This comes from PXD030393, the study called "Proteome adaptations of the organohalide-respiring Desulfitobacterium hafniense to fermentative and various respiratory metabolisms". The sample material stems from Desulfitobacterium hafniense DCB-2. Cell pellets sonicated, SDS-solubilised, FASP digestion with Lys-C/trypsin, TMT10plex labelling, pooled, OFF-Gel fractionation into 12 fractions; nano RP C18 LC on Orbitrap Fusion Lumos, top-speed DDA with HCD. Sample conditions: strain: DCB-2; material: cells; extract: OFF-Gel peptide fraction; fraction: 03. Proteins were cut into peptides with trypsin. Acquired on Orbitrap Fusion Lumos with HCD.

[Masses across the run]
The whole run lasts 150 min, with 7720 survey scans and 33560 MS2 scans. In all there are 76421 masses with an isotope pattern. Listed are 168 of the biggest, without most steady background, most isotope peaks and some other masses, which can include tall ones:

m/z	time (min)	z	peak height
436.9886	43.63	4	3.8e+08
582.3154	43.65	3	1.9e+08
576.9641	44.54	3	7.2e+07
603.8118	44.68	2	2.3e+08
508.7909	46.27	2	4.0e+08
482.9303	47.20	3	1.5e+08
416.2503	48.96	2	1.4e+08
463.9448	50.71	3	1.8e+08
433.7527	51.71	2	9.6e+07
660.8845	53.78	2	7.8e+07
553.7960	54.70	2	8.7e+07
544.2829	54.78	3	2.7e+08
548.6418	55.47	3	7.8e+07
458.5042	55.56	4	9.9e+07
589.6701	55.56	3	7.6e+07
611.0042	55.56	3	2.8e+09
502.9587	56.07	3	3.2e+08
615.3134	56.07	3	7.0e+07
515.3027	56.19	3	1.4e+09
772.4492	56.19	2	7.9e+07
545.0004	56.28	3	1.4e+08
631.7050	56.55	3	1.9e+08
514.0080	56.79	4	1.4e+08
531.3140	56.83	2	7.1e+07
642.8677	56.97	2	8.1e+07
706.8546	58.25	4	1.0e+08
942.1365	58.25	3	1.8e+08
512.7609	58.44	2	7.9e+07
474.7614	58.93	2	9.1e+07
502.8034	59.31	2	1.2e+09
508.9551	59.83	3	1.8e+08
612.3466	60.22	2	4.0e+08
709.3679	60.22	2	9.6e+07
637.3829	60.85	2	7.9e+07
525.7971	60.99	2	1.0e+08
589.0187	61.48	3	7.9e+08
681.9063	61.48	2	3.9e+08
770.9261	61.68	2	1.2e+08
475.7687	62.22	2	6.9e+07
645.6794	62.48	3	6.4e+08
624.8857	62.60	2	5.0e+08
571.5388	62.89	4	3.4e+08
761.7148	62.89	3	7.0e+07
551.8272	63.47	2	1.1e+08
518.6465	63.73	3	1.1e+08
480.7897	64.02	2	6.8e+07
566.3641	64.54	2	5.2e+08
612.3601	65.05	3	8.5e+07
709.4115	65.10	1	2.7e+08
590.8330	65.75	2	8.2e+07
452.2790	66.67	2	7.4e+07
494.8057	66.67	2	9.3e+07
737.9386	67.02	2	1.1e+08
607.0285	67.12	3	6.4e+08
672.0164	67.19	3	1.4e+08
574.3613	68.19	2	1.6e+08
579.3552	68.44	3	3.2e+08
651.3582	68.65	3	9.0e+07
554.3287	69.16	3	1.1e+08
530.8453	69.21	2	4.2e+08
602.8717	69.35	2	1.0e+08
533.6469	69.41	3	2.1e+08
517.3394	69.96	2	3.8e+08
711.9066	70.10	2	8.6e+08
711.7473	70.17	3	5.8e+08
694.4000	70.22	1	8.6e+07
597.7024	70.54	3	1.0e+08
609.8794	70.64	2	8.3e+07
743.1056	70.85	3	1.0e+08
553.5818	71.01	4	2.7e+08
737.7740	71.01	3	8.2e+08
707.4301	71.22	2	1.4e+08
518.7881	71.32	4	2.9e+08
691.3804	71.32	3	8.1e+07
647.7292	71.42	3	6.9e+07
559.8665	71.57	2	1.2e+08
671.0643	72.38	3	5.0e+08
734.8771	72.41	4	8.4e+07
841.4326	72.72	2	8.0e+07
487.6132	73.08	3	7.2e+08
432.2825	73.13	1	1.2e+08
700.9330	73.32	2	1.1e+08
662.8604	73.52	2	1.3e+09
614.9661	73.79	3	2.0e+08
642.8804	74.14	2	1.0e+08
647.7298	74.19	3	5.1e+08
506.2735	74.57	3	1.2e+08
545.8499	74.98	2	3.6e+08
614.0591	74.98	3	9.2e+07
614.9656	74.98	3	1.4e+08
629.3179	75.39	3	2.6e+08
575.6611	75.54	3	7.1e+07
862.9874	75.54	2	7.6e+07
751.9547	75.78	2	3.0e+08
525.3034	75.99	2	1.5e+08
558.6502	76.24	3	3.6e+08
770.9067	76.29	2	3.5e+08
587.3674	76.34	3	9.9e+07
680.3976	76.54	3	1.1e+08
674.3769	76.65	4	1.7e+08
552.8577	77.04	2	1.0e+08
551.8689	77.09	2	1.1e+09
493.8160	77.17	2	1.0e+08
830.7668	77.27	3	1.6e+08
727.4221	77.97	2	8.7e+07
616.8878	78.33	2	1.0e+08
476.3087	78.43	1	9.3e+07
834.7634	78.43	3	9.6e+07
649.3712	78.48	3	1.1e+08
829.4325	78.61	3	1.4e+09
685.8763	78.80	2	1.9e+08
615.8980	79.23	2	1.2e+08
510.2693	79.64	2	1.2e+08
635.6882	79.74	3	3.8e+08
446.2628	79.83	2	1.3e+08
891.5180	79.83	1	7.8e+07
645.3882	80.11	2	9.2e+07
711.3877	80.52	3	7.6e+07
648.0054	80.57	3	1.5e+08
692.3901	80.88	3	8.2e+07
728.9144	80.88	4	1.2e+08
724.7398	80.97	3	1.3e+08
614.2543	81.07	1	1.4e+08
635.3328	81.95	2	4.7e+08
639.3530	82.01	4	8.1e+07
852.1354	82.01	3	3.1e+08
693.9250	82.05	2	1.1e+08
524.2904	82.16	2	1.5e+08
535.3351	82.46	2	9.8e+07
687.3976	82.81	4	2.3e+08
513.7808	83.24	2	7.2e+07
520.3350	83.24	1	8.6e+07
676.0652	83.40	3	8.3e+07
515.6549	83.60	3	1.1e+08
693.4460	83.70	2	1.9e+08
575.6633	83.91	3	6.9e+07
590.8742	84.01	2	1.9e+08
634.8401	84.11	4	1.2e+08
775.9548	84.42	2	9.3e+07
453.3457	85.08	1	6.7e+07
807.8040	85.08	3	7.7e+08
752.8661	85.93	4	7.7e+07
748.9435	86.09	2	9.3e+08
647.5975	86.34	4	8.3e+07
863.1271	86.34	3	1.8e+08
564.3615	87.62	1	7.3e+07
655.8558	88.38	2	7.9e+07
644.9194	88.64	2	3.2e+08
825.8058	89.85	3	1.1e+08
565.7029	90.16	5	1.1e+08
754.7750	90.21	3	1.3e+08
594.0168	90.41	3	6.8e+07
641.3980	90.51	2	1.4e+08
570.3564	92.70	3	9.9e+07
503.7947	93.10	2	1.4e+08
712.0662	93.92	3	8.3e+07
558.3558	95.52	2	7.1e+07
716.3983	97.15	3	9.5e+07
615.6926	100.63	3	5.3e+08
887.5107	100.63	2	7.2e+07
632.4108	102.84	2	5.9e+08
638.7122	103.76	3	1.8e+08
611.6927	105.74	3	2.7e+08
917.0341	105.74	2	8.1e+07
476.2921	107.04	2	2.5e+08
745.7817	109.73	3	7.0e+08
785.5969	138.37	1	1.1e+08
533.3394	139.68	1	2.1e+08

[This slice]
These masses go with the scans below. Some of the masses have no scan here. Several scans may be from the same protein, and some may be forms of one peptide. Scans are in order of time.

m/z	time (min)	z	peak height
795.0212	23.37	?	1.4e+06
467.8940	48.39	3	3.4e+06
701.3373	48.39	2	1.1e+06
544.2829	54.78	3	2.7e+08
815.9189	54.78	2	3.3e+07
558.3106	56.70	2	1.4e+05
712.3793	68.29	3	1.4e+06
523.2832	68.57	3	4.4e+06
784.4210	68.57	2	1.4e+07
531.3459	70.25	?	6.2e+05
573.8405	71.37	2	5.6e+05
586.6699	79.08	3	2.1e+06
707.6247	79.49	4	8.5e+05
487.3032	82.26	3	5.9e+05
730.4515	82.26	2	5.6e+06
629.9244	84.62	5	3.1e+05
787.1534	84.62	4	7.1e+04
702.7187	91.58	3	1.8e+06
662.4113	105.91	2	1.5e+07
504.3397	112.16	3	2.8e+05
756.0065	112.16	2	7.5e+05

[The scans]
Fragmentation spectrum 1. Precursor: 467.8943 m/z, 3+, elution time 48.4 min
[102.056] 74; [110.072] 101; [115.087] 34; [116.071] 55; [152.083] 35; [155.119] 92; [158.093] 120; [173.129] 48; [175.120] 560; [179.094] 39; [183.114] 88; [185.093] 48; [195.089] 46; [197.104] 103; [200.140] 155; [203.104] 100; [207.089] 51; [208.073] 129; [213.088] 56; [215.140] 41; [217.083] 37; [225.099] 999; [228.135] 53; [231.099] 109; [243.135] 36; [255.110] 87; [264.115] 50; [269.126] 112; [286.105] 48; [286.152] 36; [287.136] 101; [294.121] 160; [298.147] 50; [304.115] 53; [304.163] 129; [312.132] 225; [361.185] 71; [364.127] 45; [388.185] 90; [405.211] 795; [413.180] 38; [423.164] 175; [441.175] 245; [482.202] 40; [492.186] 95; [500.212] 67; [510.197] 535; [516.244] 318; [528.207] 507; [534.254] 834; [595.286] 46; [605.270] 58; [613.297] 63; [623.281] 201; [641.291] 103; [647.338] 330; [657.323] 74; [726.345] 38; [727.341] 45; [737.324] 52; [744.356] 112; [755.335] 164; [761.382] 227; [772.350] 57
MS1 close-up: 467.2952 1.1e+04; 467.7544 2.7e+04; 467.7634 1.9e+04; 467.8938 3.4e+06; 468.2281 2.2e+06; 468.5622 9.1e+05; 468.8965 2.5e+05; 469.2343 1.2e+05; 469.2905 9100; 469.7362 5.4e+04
Ions assigned: 175.12 is y1, 304.16 is y2, 405.21 is y3, 534.25 is y4, 647.34 is y5, 761.38 is y6, 225.10 is b2, 312.13 is b3, 441.18 is b4, 528.21 is b5, 641.29 is b6, 755.34 is b7, 158.09 is y1-17, 286.15 is y2-18, 287.14 is y2-17, 388.19 is y3-17, 516.24 is y4-18, 744.36 is y6-17, 207.09 is b2-18, 294.12 is b3-18, 423.16 is b4-18, 510.20 is b5-18, 623.28 is b6-18, 737.32 is b7-18, 605.27 is b11-18^2, 197.10 is a2, 413.18 is a4, 500.21 is a5, 613.30 is a6, 727.34 is a7, 200.14 is internal IN-28, 203.10 is internal ET-28, 213.09 is internal ET-18, 215.14 is internal IE-28, 217.08 is internal SE, 228.14 is internal IN, 231.10 is internal ET, 243.14 is internal IE, 286.11 is internal SES-18, 304.12 is internal SES, 102.06 is immonium E, 110.07 is immonium H
Peptide: SHSESINIETER (firm, 99%)
Protein: Aspartate-semialdehyde dehydrogenase (asd, B8FQZ0)

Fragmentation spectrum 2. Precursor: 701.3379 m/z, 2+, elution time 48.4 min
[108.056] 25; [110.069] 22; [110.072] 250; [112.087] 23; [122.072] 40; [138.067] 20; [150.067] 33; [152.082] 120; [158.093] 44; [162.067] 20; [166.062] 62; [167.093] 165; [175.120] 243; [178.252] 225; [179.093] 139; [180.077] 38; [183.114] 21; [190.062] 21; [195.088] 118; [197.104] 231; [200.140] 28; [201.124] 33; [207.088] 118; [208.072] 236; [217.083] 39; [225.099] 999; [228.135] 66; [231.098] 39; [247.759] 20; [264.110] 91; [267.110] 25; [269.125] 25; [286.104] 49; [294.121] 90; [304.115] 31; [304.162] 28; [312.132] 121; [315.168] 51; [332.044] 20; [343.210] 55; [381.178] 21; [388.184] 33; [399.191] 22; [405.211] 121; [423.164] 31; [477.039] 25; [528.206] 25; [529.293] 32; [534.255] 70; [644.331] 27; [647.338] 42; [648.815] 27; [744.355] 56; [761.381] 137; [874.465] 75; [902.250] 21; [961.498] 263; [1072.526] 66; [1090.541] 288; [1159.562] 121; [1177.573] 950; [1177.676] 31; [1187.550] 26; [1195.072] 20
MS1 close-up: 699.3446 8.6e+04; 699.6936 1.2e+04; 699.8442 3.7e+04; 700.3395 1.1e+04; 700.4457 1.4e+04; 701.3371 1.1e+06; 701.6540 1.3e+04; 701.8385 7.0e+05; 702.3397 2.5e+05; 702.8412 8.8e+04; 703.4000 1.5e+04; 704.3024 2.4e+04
Same neutral mass as scan 1, at another charge and at about the same time. Recurring here: that scan's b3, b5, y1, y2, y3, y4, y5 and y6.
Ions assigned: 175.12 is y1, 304.16 is y2, 405.21 is y3, 534.26 is y4, 647.34 is y5, 761.38 is y6, 874.47 is y7, 961.50 is y8, 1090.54 is y9, 1177.57 is y10, 225.10 is b2, 312.13 is b3, 528.21 is b5, 158.09 is y1-17, 388.18 is y3-17, 744.36 is y6-17, 1072.53 is y9-18, 1159.56 is y10-18, 648.82 is y11-18^2, 207.09 is b2-18, 294.12 is b3-18, 423.16 is b4-18, 197.10 is a2, 183.11 is internal SI-18, 200.14 is internal IN-28, 201.12 is internal SI, 217.08 is internal SE, 228.14 is internal IN, 231.10 is internal ET, 286.10 is internal SES-18, 304.12 is internal SES, 315.17 is internal SIN, 110.07 is immonium H, 112.09 is immonium R-17
Peptide: SHSESINIETER (firm, 99%)
Protein: Aspartate-semialdehyde dehydrogenase (asd, B8FQZ0)

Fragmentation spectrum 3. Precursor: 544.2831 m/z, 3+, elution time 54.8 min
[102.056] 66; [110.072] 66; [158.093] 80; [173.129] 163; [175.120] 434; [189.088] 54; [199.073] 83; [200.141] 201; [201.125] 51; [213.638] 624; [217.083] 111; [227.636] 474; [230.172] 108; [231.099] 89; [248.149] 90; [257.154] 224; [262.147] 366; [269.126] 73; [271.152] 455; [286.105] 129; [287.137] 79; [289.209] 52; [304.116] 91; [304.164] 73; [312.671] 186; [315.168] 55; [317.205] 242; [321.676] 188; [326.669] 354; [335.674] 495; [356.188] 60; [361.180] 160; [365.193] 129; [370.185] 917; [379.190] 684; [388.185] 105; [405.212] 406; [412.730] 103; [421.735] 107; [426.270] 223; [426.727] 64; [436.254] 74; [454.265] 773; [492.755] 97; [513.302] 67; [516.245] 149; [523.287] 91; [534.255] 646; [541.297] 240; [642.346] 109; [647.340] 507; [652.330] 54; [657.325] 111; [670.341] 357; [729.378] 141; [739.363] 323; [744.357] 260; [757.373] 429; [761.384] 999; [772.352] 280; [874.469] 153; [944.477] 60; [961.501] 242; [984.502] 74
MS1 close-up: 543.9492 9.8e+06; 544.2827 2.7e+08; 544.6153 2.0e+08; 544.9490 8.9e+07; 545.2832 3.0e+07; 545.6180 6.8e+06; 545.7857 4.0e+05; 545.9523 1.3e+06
Against scan 2, this peptide measures about 229.17 Da heavier. Recurring here: scan 2's y1, y2, y3, y4, y5, y6, y7 and y8. Shifted by that mass: scan 2's b2 to 454.27, b3 to 541.30, b5 to 757.37.
Ions assigned: 175.12 is y1, 304.16 is y2, 405.21 is y3, 534.26 is y4, 647.34 is y5, 761.38 is y6, 874.47 is y7, 961.50 is y8, 317.21 is b1, 454.27 is b2, 227.64 is b2^2, 541.30 is b3, 271.15 is b3^2, 670.34 is b4, 335.67 is b4^2, 757.37 is b5, 379.19 is b5^2, 984.50 is b7, 492.76 is b7^2, 158.09 is y1-17, 287.14 is y2-17, 388.19 is y3-17, 516.25 is y4-18, 315.17 is y5-18^2, 744.36 is y6-17, 944.48 is y8-17, 436.25 is b2-18, 523.29 is b3-18, 262.15 is b3-18^2, 652.33 is b4-18, 326.67 is b4-18^2, 739.36 is b5-18, 370.19 is b5-18^2, 426.73 is b6-18^2, 289.21 is a1, 426.27 is a2, 513.30 is a3, 642.35 is a4, 729.38 is a5, 173.13 is internal SI-28, 189.09 is internal SE-28, 199.07 is internal SE-18, 201.13 is internal SI, 217.08 is internal SE, 231.10 is internal ET, 286.11 is internal SES-18, 304.12 is internal SES, 102.06 is immonium E, 110.07 is immonium H, 230.17 is tag ion
Peptide: (tmt)-SHSESINIETER (firm, 99%)
Protein: Aspartate-semialdehyde dehydrogenase (asd, B8FQZ0)

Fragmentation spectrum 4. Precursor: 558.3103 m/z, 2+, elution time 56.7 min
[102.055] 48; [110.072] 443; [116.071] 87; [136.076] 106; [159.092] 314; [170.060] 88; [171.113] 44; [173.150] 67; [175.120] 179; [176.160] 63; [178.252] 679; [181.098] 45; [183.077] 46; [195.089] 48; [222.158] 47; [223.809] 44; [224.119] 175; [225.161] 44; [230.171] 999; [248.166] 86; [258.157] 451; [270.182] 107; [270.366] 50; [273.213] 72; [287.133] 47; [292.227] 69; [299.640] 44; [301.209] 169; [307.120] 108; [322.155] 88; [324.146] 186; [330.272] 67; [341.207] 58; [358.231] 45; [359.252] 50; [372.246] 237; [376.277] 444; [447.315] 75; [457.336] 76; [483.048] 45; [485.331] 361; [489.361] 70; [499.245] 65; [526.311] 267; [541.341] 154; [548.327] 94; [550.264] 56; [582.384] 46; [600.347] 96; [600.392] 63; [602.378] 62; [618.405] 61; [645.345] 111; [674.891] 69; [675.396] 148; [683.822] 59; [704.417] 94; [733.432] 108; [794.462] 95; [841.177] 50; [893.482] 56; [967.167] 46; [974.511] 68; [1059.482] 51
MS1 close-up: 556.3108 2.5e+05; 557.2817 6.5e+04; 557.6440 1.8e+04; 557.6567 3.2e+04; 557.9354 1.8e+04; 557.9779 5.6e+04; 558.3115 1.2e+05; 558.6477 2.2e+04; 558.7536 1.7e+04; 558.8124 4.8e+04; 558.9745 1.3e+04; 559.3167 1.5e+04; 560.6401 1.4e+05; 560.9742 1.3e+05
Ions assigned: 175.12 is y1, 322.16 is y2, 301.21 is b1, 372.25 is b2, 485.33 is b3, 582.38 is b4, 794.46 is b6, 258.16 is y2-64, 273.21 is a1, 457.34 is a3, 526.31 is prec-64^2, 230.17 is tag ion
Peptide: (tmt)-AAIPPDM(ox)R (fair, 80%)
Protein: Cell division protein (Dhaf_2994, B8FYU4), if the peptide is right

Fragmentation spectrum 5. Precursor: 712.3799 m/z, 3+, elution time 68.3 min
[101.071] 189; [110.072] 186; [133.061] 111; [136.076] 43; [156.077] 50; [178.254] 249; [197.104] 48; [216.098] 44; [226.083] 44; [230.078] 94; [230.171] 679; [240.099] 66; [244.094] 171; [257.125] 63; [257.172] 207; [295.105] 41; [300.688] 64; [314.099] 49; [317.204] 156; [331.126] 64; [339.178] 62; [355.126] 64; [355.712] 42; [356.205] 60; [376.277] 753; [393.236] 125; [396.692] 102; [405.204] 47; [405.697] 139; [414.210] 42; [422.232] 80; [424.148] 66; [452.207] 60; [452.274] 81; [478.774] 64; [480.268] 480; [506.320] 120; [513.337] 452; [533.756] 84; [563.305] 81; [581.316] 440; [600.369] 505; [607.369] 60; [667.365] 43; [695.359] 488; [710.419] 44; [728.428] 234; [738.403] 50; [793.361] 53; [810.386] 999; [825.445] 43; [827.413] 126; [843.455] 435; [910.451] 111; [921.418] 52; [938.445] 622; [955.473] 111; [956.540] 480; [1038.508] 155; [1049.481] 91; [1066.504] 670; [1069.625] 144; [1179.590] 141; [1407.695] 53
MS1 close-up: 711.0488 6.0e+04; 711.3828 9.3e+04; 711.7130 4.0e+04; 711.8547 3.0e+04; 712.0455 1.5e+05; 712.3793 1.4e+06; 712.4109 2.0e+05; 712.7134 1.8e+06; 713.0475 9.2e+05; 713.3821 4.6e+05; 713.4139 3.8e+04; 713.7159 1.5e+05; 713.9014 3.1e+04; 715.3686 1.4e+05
Ions assigned: 376.28 is y1, 513.34 is y2, 257.17 is y2^2, 600.37 is y3, 300.69 is y3^2, 728.43 is y4, 843.46 is y5, 422.23 is y5^2, 956.54 is y6, 478.77 is y6^2, 1069.63 is y7, 317.20 is b1, 480.27 is b2, 581.32 is b3, 695.36 is b4, 810.39 is b5, 938.45 is b6, 1066.50 is b7, 1179.59 is b8, 1407.70 is b10, 710.42 is y4-18, 355.71 is y4-18^2, 356.21 is y4-17^2, 825.45 is y5-18, 563.31 is b3-18, 793.36 is b5-17, 921.42 is b6-17, 1049.48 is b7-17, 452.27 is a2, 667.37 is a4, 910.45 is a6, 1038.51 is a7, 216.10 is internal TN, 230.08 is internal ND, 244.09 is internal DQ, 257.13 is internal QQ, 331.13 is internal TND, 101.07 is immonium Q, 110.07 is immonium H, 136.08 is immonium Y, 230.17 is tag ion
Peptide: (tmt)-SYTNDQQILDQSHK(tmt) (firm, 99%)
Protein: Glyceraldehyde-3-phosphate dehydrogenase (Dhaf_2781, B8FX86)

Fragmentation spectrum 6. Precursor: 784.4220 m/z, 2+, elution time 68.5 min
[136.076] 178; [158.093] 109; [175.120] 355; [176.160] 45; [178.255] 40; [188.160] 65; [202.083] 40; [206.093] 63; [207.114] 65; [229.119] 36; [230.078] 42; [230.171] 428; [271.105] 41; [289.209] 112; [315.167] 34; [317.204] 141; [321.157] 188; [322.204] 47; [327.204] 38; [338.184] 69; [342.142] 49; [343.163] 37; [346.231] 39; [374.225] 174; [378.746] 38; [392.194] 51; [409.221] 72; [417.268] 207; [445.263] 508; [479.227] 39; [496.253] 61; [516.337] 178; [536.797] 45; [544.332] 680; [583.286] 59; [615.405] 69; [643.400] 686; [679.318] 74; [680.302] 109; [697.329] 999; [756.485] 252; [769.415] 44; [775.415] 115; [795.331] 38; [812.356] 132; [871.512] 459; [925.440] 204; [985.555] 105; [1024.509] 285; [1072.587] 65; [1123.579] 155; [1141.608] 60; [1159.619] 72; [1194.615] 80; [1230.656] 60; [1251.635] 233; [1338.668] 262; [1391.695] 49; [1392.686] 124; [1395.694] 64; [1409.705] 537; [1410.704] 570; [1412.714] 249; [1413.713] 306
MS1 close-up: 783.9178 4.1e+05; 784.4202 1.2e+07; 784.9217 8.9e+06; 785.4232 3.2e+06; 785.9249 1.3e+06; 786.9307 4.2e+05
Ions assigned: 175.12 is y1, 338.18 is y2, 409.22 is y3, 496.25 is y4, 583.29 is y5, 697.33 is y6, 812.36 is y7, 925.44 is y8, 1024.51 is y9, 1123.58 is y10, 1194.62 is y11, 1251.64 is y12, 317.20 is b1, 374.23 is b2, 445.26 is b3, 544.33 is b4, 643.40 is b5, 756.49 is b6, 871.51 is b7, 985.56 is b8, 1072.59 is b9, 1159.62 is b10, 1230.66 is b11, 158.09 is y1-17, 321.16 is y2-17, 392.19 is y3-17, 479.23 is y4-17, 679.32 is y6-18, 680.30 is y6-17, 795.33 is y7-17, 1141.61 is b10-18, 289.21 is a1, 346.23 is a2, 417.27 is a3, 516.34 is a4, 615.41 is a5, 775.42 is prec-18^2, 202.08 is internal NS, 229.12 is internal ID, 230.08 is internal DN, 327.20 is internal GAVV, 343.16 is internal IDN, 136.08 is immonium Y, 230.17 is tag ion
Peptide: (tmt)-SGAVVIDNSSAYR (firm, 99%)
Protein: Aspartate-semialdehyde dehydrogenase (asd, B8FQZ0)

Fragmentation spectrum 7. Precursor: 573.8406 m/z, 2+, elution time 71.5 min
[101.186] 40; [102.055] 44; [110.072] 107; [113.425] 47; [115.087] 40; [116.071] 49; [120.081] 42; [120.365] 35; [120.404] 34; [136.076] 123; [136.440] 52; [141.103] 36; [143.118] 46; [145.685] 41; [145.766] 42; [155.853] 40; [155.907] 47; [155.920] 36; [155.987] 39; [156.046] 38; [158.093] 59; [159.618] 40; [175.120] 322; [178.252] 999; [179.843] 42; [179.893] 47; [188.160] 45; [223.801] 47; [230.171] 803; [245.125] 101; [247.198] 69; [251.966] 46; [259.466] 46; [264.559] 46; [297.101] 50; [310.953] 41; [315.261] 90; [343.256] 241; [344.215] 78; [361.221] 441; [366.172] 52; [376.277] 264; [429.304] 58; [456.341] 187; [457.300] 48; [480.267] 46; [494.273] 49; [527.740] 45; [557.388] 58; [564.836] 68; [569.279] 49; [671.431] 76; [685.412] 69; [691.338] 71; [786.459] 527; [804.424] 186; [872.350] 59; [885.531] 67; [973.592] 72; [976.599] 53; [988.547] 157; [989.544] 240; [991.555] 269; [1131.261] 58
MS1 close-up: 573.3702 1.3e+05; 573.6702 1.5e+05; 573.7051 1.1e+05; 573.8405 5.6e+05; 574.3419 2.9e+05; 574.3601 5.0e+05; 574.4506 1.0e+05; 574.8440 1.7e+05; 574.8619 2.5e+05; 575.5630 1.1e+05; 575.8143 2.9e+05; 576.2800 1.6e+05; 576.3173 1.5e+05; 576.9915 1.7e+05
Ions assigned: 175.12 is y1, 361.22 is y3, 691.34 is y6, 804.42 is y7, 343.26 is b1, 456.34 is b2, 557.39 is b3, 671.43 is b4, 786.46 is b5, 885.53 is b6, 158.09 is y1-17, 245.13 is y2-17, 315.26 is a1, 564.84 is prec-18^2, 230.17 is tag ion
Peptide: (tmt)-LLTNDVSR (firm, 99%)
Protein: Aminomethyltransferase (gcvT, B8FT33)

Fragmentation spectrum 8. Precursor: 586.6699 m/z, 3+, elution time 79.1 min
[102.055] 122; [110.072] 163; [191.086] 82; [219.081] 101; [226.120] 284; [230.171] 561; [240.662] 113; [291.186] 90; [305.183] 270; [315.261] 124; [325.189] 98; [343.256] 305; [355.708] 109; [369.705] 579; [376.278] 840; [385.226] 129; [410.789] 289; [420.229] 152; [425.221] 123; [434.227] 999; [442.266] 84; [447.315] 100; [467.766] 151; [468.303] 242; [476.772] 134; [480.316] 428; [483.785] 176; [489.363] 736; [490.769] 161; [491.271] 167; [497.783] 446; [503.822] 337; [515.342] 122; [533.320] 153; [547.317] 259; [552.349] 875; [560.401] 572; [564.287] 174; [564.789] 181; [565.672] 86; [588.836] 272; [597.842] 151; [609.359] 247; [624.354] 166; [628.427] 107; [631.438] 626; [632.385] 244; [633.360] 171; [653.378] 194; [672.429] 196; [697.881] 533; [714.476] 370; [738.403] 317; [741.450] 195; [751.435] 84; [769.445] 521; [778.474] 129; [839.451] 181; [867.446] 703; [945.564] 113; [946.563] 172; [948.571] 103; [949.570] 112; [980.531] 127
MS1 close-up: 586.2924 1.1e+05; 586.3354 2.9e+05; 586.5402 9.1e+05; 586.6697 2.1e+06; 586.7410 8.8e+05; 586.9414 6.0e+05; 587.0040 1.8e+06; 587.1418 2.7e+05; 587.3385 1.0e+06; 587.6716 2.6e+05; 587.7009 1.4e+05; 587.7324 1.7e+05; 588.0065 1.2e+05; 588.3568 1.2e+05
Ions assigned: 376.28 is y1, 489.36 is y2, 560.40 is y3, 631.44 is y4, 778.47 is y5, 343.26 is b1, 480.32 is b2, 240.66 is b2^2, 609.36 is b3, 305.18 is b3^2, 738.40 is b4, 369.71 is b4^2, 867.45 is b5, 434.23 is b5^2, 980.53 is b6, 490.77 is b6^2, 564.29 is b7^2, 714.48 is y5-64, 425.22 is b5-18^2, 315.26 is a1, 839.45 is a5, 191.09 is internal M(ox)A-28, 219.08 is internal M(ox)A, 102.06 is immonium E, 110.07 is immonium H, 230.17 is tag ion, 491.27 is b6^2 13C, 564.79 is b7^2 13C
Peptide: (tmt)-IHEEEIM(ox)AALK(tmt) (firm, 99%)
Protein: Aldehyde dehydrogenase (Dhaf_2181, B8FSK4)

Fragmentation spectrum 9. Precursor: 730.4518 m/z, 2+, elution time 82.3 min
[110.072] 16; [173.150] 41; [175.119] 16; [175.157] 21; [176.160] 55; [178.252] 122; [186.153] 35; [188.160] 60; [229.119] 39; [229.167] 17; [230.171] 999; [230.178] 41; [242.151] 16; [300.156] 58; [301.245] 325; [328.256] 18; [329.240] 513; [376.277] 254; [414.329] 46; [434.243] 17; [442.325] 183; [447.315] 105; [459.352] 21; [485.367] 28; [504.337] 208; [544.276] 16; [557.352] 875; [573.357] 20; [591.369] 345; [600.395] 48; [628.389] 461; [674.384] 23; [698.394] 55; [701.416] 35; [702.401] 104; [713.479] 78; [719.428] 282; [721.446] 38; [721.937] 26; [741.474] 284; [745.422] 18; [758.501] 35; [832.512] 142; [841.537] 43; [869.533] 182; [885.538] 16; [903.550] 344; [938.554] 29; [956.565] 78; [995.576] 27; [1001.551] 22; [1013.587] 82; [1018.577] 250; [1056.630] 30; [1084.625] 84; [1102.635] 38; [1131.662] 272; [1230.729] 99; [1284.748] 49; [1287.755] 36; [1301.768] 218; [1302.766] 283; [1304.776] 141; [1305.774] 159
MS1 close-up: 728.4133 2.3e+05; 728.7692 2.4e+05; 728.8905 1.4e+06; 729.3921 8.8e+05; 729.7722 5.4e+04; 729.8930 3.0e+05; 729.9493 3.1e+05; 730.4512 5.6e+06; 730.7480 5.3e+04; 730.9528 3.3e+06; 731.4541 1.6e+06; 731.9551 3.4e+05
Ions assigned: 376.28 is y1, 447.32 is y2, 504.34 is y3, 591.37 is y4, 719.43 is y5, 832.51 is y6, 903.55 is y7, 1018.58 is y8, 1131.66 is y9, 329.24 is b1, 442.33 is b2, 557.35 is b3, 628.39 is b4, 741.47 is b5, 869.53 is b6, 956.57 is b7, 1013.59 is b8, 1084.63 is b9, 573.36 is y4-18, 701.42 is y5-18, 702.40 is y5-17, 885.54 is y7-18, 1001.55 is y8-17, 938.55 is b7-18, 995.58 is b8-18, 301.25 is a1, 414.33 is a2, 600.40 is a4, 713.48 is a5, 841.54 is a6, 1056.63 is a9, 721.45 is prec-18^2, 721.94 is prec-17^2, 229.12 is internal ID, 242.15 is internal IQ, 300.16 is internal IDA, 230.17 is tag ion
Peptide: (tmt)-VIDAIQSGAK(tmt) (firm, 99%)
Protein: Stage 0 sporulation protein A homolog (Dhaf_4140, B8FTQ6)

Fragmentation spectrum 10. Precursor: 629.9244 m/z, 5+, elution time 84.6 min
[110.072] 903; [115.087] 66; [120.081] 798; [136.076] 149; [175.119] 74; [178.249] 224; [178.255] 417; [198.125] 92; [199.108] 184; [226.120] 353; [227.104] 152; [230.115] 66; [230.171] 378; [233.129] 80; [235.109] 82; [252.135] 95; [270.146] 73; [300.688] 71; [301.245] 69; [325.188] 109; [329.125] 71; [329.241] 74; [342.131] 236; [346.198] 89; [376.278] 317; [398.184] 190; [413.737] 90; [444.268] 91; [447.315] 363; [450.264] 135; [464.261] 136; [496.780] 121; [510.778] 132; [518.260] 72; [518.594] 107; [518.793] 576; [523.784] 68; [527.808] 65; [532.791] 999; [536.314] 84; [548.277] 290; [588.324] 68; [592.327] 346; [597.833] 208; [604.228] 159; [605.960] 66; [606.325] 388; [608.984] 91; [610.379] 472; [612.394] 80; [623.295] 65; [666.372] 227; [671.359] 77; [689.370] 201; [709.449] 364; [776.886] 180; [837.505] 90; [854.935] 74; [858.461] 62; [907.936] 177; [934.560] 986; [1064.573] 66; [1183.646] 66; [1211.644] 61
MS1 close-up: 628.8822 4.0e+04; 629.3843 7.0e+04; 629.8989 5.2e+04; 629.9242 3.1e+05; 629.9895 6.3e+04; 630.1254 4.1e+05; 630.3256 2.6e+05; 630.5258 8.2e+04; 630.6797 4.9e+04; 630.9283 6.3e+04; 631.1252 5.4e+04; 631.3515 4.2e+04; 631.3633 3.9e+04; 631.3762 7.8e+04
Ions assigned: 376.28 is y1, 447.32 is y2, 610.38 is y3, 709.45 is y4, 837.51 is y5, 934.56 is y6, 536.31 is y7^2, 666.37 is y9^2, 854.94 is y12^2, 329.24 is b1, 444.27 is b2, 300.69 is b3^2, 413.74 is b5^2, 464.26 is b6^2, 1064.57 is b7, 532.79 is b7^2, 1211.64 is b8, 606.33 is b8^2, 776.89 is b11^2, 518.26 is b11^3, 907.94 is b13^2, 523.78 is b7-18^2, 301.25 is a1, 1183.65 is a8, 198.13 is internal PQ-28, 199.11 is internal PE-28, 226.12 is internal PQ, 227.10 is internal PE, 235.11 is internal YA, 325.19 is internal PQV, 342.13 is internal PED, 398.18 is internal PYH, 604.23 is internal PEDFD, 623.30 is internal PYHPQ, 110.07 is immonium H, 120.08 is immonium F, 136.08 is immonium Y, 230.17 is tag ion, 518.59 is b11^3 13C
Peptide: (tmt)-VDRPETHFPEDFDPYHPQVYAK(tmt) (firm, 99%)
Protein: DUF1015 domain-containing protein (Dhaf_4577, B8FWT0)

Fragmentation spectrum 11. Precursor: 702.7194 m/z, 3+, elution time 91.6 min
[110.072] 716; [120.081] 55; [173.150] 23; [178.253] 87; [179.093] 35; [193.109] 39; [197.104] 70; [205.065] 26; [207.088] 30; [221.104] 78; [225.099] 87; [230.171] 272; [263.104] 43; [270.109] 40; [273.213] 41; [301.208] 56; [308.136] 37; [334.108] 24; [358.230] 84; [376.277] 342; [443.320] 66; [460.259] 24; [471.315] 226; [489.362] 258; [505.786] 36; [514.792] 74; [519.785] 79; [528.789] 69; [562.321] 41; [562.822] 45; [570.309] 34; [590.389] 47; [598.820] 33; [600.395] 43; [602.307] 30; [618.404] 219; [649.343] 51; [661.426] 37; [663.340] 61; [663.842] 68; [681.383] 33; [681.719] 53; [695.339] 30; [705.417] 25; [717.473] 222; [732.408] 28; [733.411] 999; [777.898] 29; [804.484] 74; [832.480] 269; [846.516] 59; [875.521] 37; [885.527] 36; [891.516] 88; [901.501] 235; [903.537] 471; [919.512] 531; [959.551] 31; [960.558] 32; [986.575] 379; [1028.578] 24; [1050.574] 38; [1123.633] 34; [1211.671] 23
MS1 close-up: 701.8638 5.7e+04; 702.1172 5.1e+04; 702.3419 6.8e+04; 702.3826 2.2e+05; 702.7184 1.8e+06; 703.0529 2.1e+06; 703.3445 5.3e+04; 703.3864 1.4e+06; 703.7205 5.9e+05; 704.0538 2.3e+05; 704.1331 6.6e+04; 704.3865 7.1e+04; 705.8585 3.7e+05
Ions assigned: 376.28 is y1, 489.36 is y2, 618.40 is y3, 717.47 is y4, 846.52 is y5, 903.54 is y6, 1050.57 is y7, 301.21 is b1, 358.23 is b2, 471.32 is b3, 733.41 is b5, 832.48 is b6, 919.51 is b7, 528.79 is b8^2, 602.31 is b9^2, 695.34 is b11^2, 600.40 is y3-18, 885.53 is y6-18, 986.58 is y7-64, 1123.63 is y8-64, 901.50 is b7-18, 519.79 is b8-18^2, 273.21 is a1, 443.32 is a3, 705.42 is a5, 804.48 is a6, 891.52 is a7, 681.38 is prec-64^3, 197.10 is internal SH-28, 205.07 is internal M(ox)G, 207.09 is internal SH-18, 225.10 is internal SH, 263.10 is internal FD, 334.11 is internal M(ox)GE, 110.07 is immonium H, 120.08 is immonium F, 230.17 is tag ion, 681.72 is prec-64^3 13C
Peptide: (tmt)-AGLFDVSHM(ox)GEVELK(tmt) (firm, 99%)
Protein: Aminomethyltransferase (gcvT, B8FT33)

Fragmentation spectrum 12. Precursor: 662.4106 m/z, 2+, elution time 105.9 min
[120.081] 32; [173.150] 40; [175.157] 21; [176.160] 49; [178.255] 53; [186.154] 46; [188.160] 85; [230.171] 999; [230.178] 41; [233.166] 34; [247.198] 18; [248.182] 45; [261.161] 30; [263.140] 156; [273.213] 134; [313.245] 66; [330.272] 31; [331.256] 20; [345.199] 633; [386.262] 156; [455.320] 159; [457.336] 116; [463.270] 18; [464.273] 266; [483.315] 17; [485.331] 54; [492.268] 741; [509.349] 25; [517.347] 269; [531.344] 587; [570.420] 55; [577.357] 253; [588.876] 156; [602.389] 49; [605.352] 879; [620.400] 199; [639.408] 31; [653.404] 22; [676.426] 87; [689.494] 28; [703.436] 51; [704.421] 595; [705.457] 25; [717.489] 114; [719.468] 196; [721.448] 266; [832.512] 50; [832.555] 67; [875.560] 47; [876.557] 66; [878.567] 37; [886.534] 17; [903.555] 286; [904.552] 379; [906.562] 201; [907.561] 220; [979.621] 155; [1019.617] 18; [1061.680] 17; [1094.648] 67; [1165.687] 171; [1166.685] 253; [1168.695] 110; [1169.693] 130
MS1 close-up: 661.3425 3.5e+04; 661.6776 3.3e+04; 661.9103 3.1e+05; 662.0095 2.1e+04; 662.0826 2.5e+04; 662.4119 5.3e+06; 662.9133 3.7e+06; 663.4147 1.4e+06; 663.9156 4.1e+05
Ions assigned: 263.14 is y2, 620.40 is y3, 719.47 is y4, 832.56 is y5, 979.62 is y6, 345.20 is b1, 492.27 is b2, 605.35 is b3, 704.42 is b4, 1061.68 is b5, 531.34 is b5^2, 602.39 is y3-18, 464.27 is a2, 577.36 is a3, 676.43 is a4, 653.40 is prec-18^2, 233.17 is internal FI-28, 261.16 is internal FI, 455.32 is internal K(tmt)P, 457.34 is internal VK(tmt), 570.42 is internal IVK(tmt), 717.49 is internal FIVK(tmt), 120.08 is immonium F, 230.17 is tag ion
Peptide: (tmt)-DFIVK(tmt)PF (good, 95%)
Protein: Stage 0 sporulation protein A homolog (Dhaf_4140, B8FTQ6)

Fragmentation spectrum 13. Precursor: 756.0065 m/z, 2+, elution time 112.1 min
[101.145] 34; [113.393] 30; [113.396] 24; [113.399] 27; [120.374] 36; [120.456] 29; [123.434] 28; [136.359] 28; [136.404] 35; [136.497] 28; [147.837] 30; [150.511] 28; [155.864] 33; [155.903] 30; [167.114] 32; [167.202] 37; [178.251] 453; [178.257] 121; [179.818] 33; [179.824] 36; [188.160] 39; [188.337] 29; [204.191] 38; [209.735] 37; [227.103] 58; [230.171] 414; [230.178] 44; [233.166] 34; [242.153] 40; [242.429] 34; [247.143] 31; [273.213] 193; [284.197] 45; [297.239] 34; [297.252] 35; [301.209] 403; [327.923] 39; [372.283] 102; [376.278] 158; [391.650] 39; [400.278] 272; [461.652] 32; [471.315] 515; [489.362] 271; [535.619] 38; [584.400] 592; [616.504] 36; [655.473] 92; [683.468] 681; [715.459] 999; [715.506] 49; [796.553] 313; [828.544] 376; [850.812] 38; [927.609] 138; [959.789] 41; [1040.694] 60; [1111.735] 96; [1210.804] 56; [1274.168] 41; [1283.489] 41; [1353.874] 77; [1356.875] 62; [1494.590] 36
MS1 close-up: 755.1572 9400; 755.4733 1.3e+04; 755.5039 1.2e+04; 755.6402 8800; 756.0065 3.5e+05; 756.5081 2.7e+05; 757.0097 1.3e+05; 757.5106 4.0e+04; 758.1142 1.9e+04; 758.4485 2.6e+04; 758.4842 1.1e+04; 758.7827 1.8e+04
Ions assigned: 376.28 is y1, 489.36 is y2, 715.46 is y4, 828.54 is y5, 927.61 is y6, 1040.69 is y7, 1111.74 is y8, 1210.80 is y9, 301.21 is b1, 400.28 is b2, 471.32 is b3, 584.40 is b4, 683.47 is b5, 796.55 is b6, 273.21 is a1, 372.28 is a2, 655.47 is a5, 227.10 is internal PE, 284.20 is internal VAL, 230.17 is tag ion
Peptide: (tmt)-AVALVLPELK(tmt) (firm, 99%)
Protein: Glyceraldehyde-3-phosphate dehydrogenase (Dhaf_2781, B8FX86)

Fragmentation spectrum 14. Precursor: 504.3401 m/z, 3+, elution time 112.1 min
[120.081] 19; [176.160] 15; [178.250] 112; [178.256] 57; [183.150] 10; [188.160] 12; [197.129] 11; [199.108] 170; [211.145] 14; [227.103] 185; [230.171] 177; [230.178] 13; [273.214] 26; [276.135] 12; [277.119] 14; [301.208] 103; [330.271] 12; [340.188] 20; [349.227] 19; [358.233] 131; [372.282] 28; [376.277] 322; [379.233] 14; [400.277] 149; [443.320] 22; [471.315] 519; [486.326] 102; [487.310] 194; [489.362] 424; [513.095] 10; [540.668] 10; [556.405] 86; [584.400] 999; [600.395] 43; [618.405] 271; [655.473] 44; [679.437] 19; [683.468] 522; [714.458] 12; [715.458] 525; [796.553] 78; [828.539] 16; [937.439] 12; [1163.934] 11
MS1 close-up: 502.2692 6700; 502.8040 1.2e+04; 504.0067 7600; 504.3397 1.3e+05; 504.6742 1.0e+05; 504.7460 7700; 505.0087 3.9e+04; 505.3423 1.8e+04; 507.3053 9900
The same neutral mass as scan 13, in a different charge state and at about the same time. Recurring here: scan 13's b3, b4, b5, b6, y1, y2, y4 and y5.
Ions assigned: 376.28 is y1, 489.36 is y2, 618.41 is y3, 715.46 is y4, 358.23 is y4^2, 828.54 is y5, 301.21 is b1, 400.28 is b2, 471.32 is b3, 584.40 is b4, 683.47 is b5, 796.55 is b6, 600.40 is y3-18, 349.23 is y4-18^2, 273.21 is a1, 372.28 is a2, 443.32 is a3, 556.41 is a4, 655.47 is a5, 183.15 is internal LP-28, 199.11 is internal PE-28, 211.15 is internal LP, 227.10 is internal PE, 340.19 is internal LPE, 230.17 is tag ion
Peptide: (tmt)-AVALVLPELK(tmt) (firm, 99%)
Protein: Glyceraldehyde-3-phosphate dehydrogenase (Dhaf_2781, B8FX86)

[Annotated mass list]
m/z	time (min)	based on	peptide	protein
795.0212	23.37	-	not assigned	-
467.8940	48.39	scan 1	SHSESINIETER	asd
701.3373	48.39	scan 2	SHSESINIETER	asd
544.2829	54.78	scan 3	(tmt)-SHSESINIETER	asd
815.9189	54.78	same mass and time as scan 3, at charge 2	(tmt)-SHSESINIETER	asd
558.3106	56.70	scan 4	(tmt)-AAIPPDM(ox)R (uncertain)	Cell division protein (B8FYU4), if the peptide is right
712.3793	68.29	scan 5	(tmt)-SYTNDQQILDQSHK(tmt)	Glyceraldehyde-3-phosphate dehydrogenase (B8FX86)
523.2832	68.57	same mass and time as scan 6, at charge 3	(tmt)-SGAVVIDNSSAYR	asd
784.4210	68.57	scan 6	(tmt)-SGAVVIDNSSAYR	asd
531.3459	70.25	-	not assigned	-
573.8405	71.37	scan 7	(tmt)-LLTNDVSR	gcvT
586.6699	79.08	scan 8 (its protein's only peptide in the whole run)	(tmt)-IHEEEIM(ox)AALK(tmt)	Aldehyde dehydrogenase (B8FSK4) (rests on one peptide)
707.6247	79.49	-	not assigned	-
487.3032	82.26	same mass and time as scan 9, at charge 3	(tmt)-VIDAIQSGAK(tmt)	Stage 0 sporulation protein A homolog (B8FTQ6)
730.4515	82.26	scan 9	(tmt)-VIDAIQSGAK(tmt)	Stage 0 sporulation protein A homolog (B8FTQ6)
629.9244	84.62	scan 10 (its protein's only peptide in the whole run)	(tmt)-VDRPETHFPEDFDPYHPQVYAK(tmt)	DUF1015 domain-containing protein (B8FWT0) (rests on one peptide)
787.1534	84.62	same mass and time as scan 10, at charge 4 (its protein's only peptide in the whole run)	(tmt)-VDRPETHFPEDFDPYHPQVYAK(tmt)	DUF1015 domain-containing protein (B8FWT0) (rests on one peptide)
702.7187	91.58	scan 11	(tmt)-AGLFDVSHM(ox)GEVELK(tmt)	gcvT
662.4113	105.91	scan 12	(tmt)-DFIVK(tmt)PF	Stage 0 sporulation protein A homolog (B8FTQ6)
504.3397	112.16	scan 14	(tmt)-AVALVLPELK(tmt)	Glyceraldehyde-3-phosphate dehydrogenase (B8FX86)
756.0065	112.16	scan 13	(tmt)-AVALVLPELK(tmt)	Glyceraldehyde-3-phosphate dehydrogenase (B8FX86)

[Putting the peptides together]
- Scans 1, 2, 3 and 6: 2 peptides of Aspartate-semialdehyde dehydrogenase (asd, B8FQZ0). These scans cover residues 85-97 and 238-249 of its 329 residues.
- Scans 5, 13 and 14: 2 peptides of Glyceraldehyde-3-phosphate dehydrogenase (Dhaf_2781, B8FX86). These scans cover residues 180-193 and 215-224 of its 334 residues.
- Scans 7 and 11: 2 peptides of Aminomethyltransferase (gcvT, B8FT33). These scans cover residues 46-60 and 71-78 of its 365 residues.
- Scans 9 and 12: 2 peptides of Stage 0 sporulation protein A homolog (Dhaf_4140, B8FTQ6). These scans cover residues 90-106 of its 120 residues.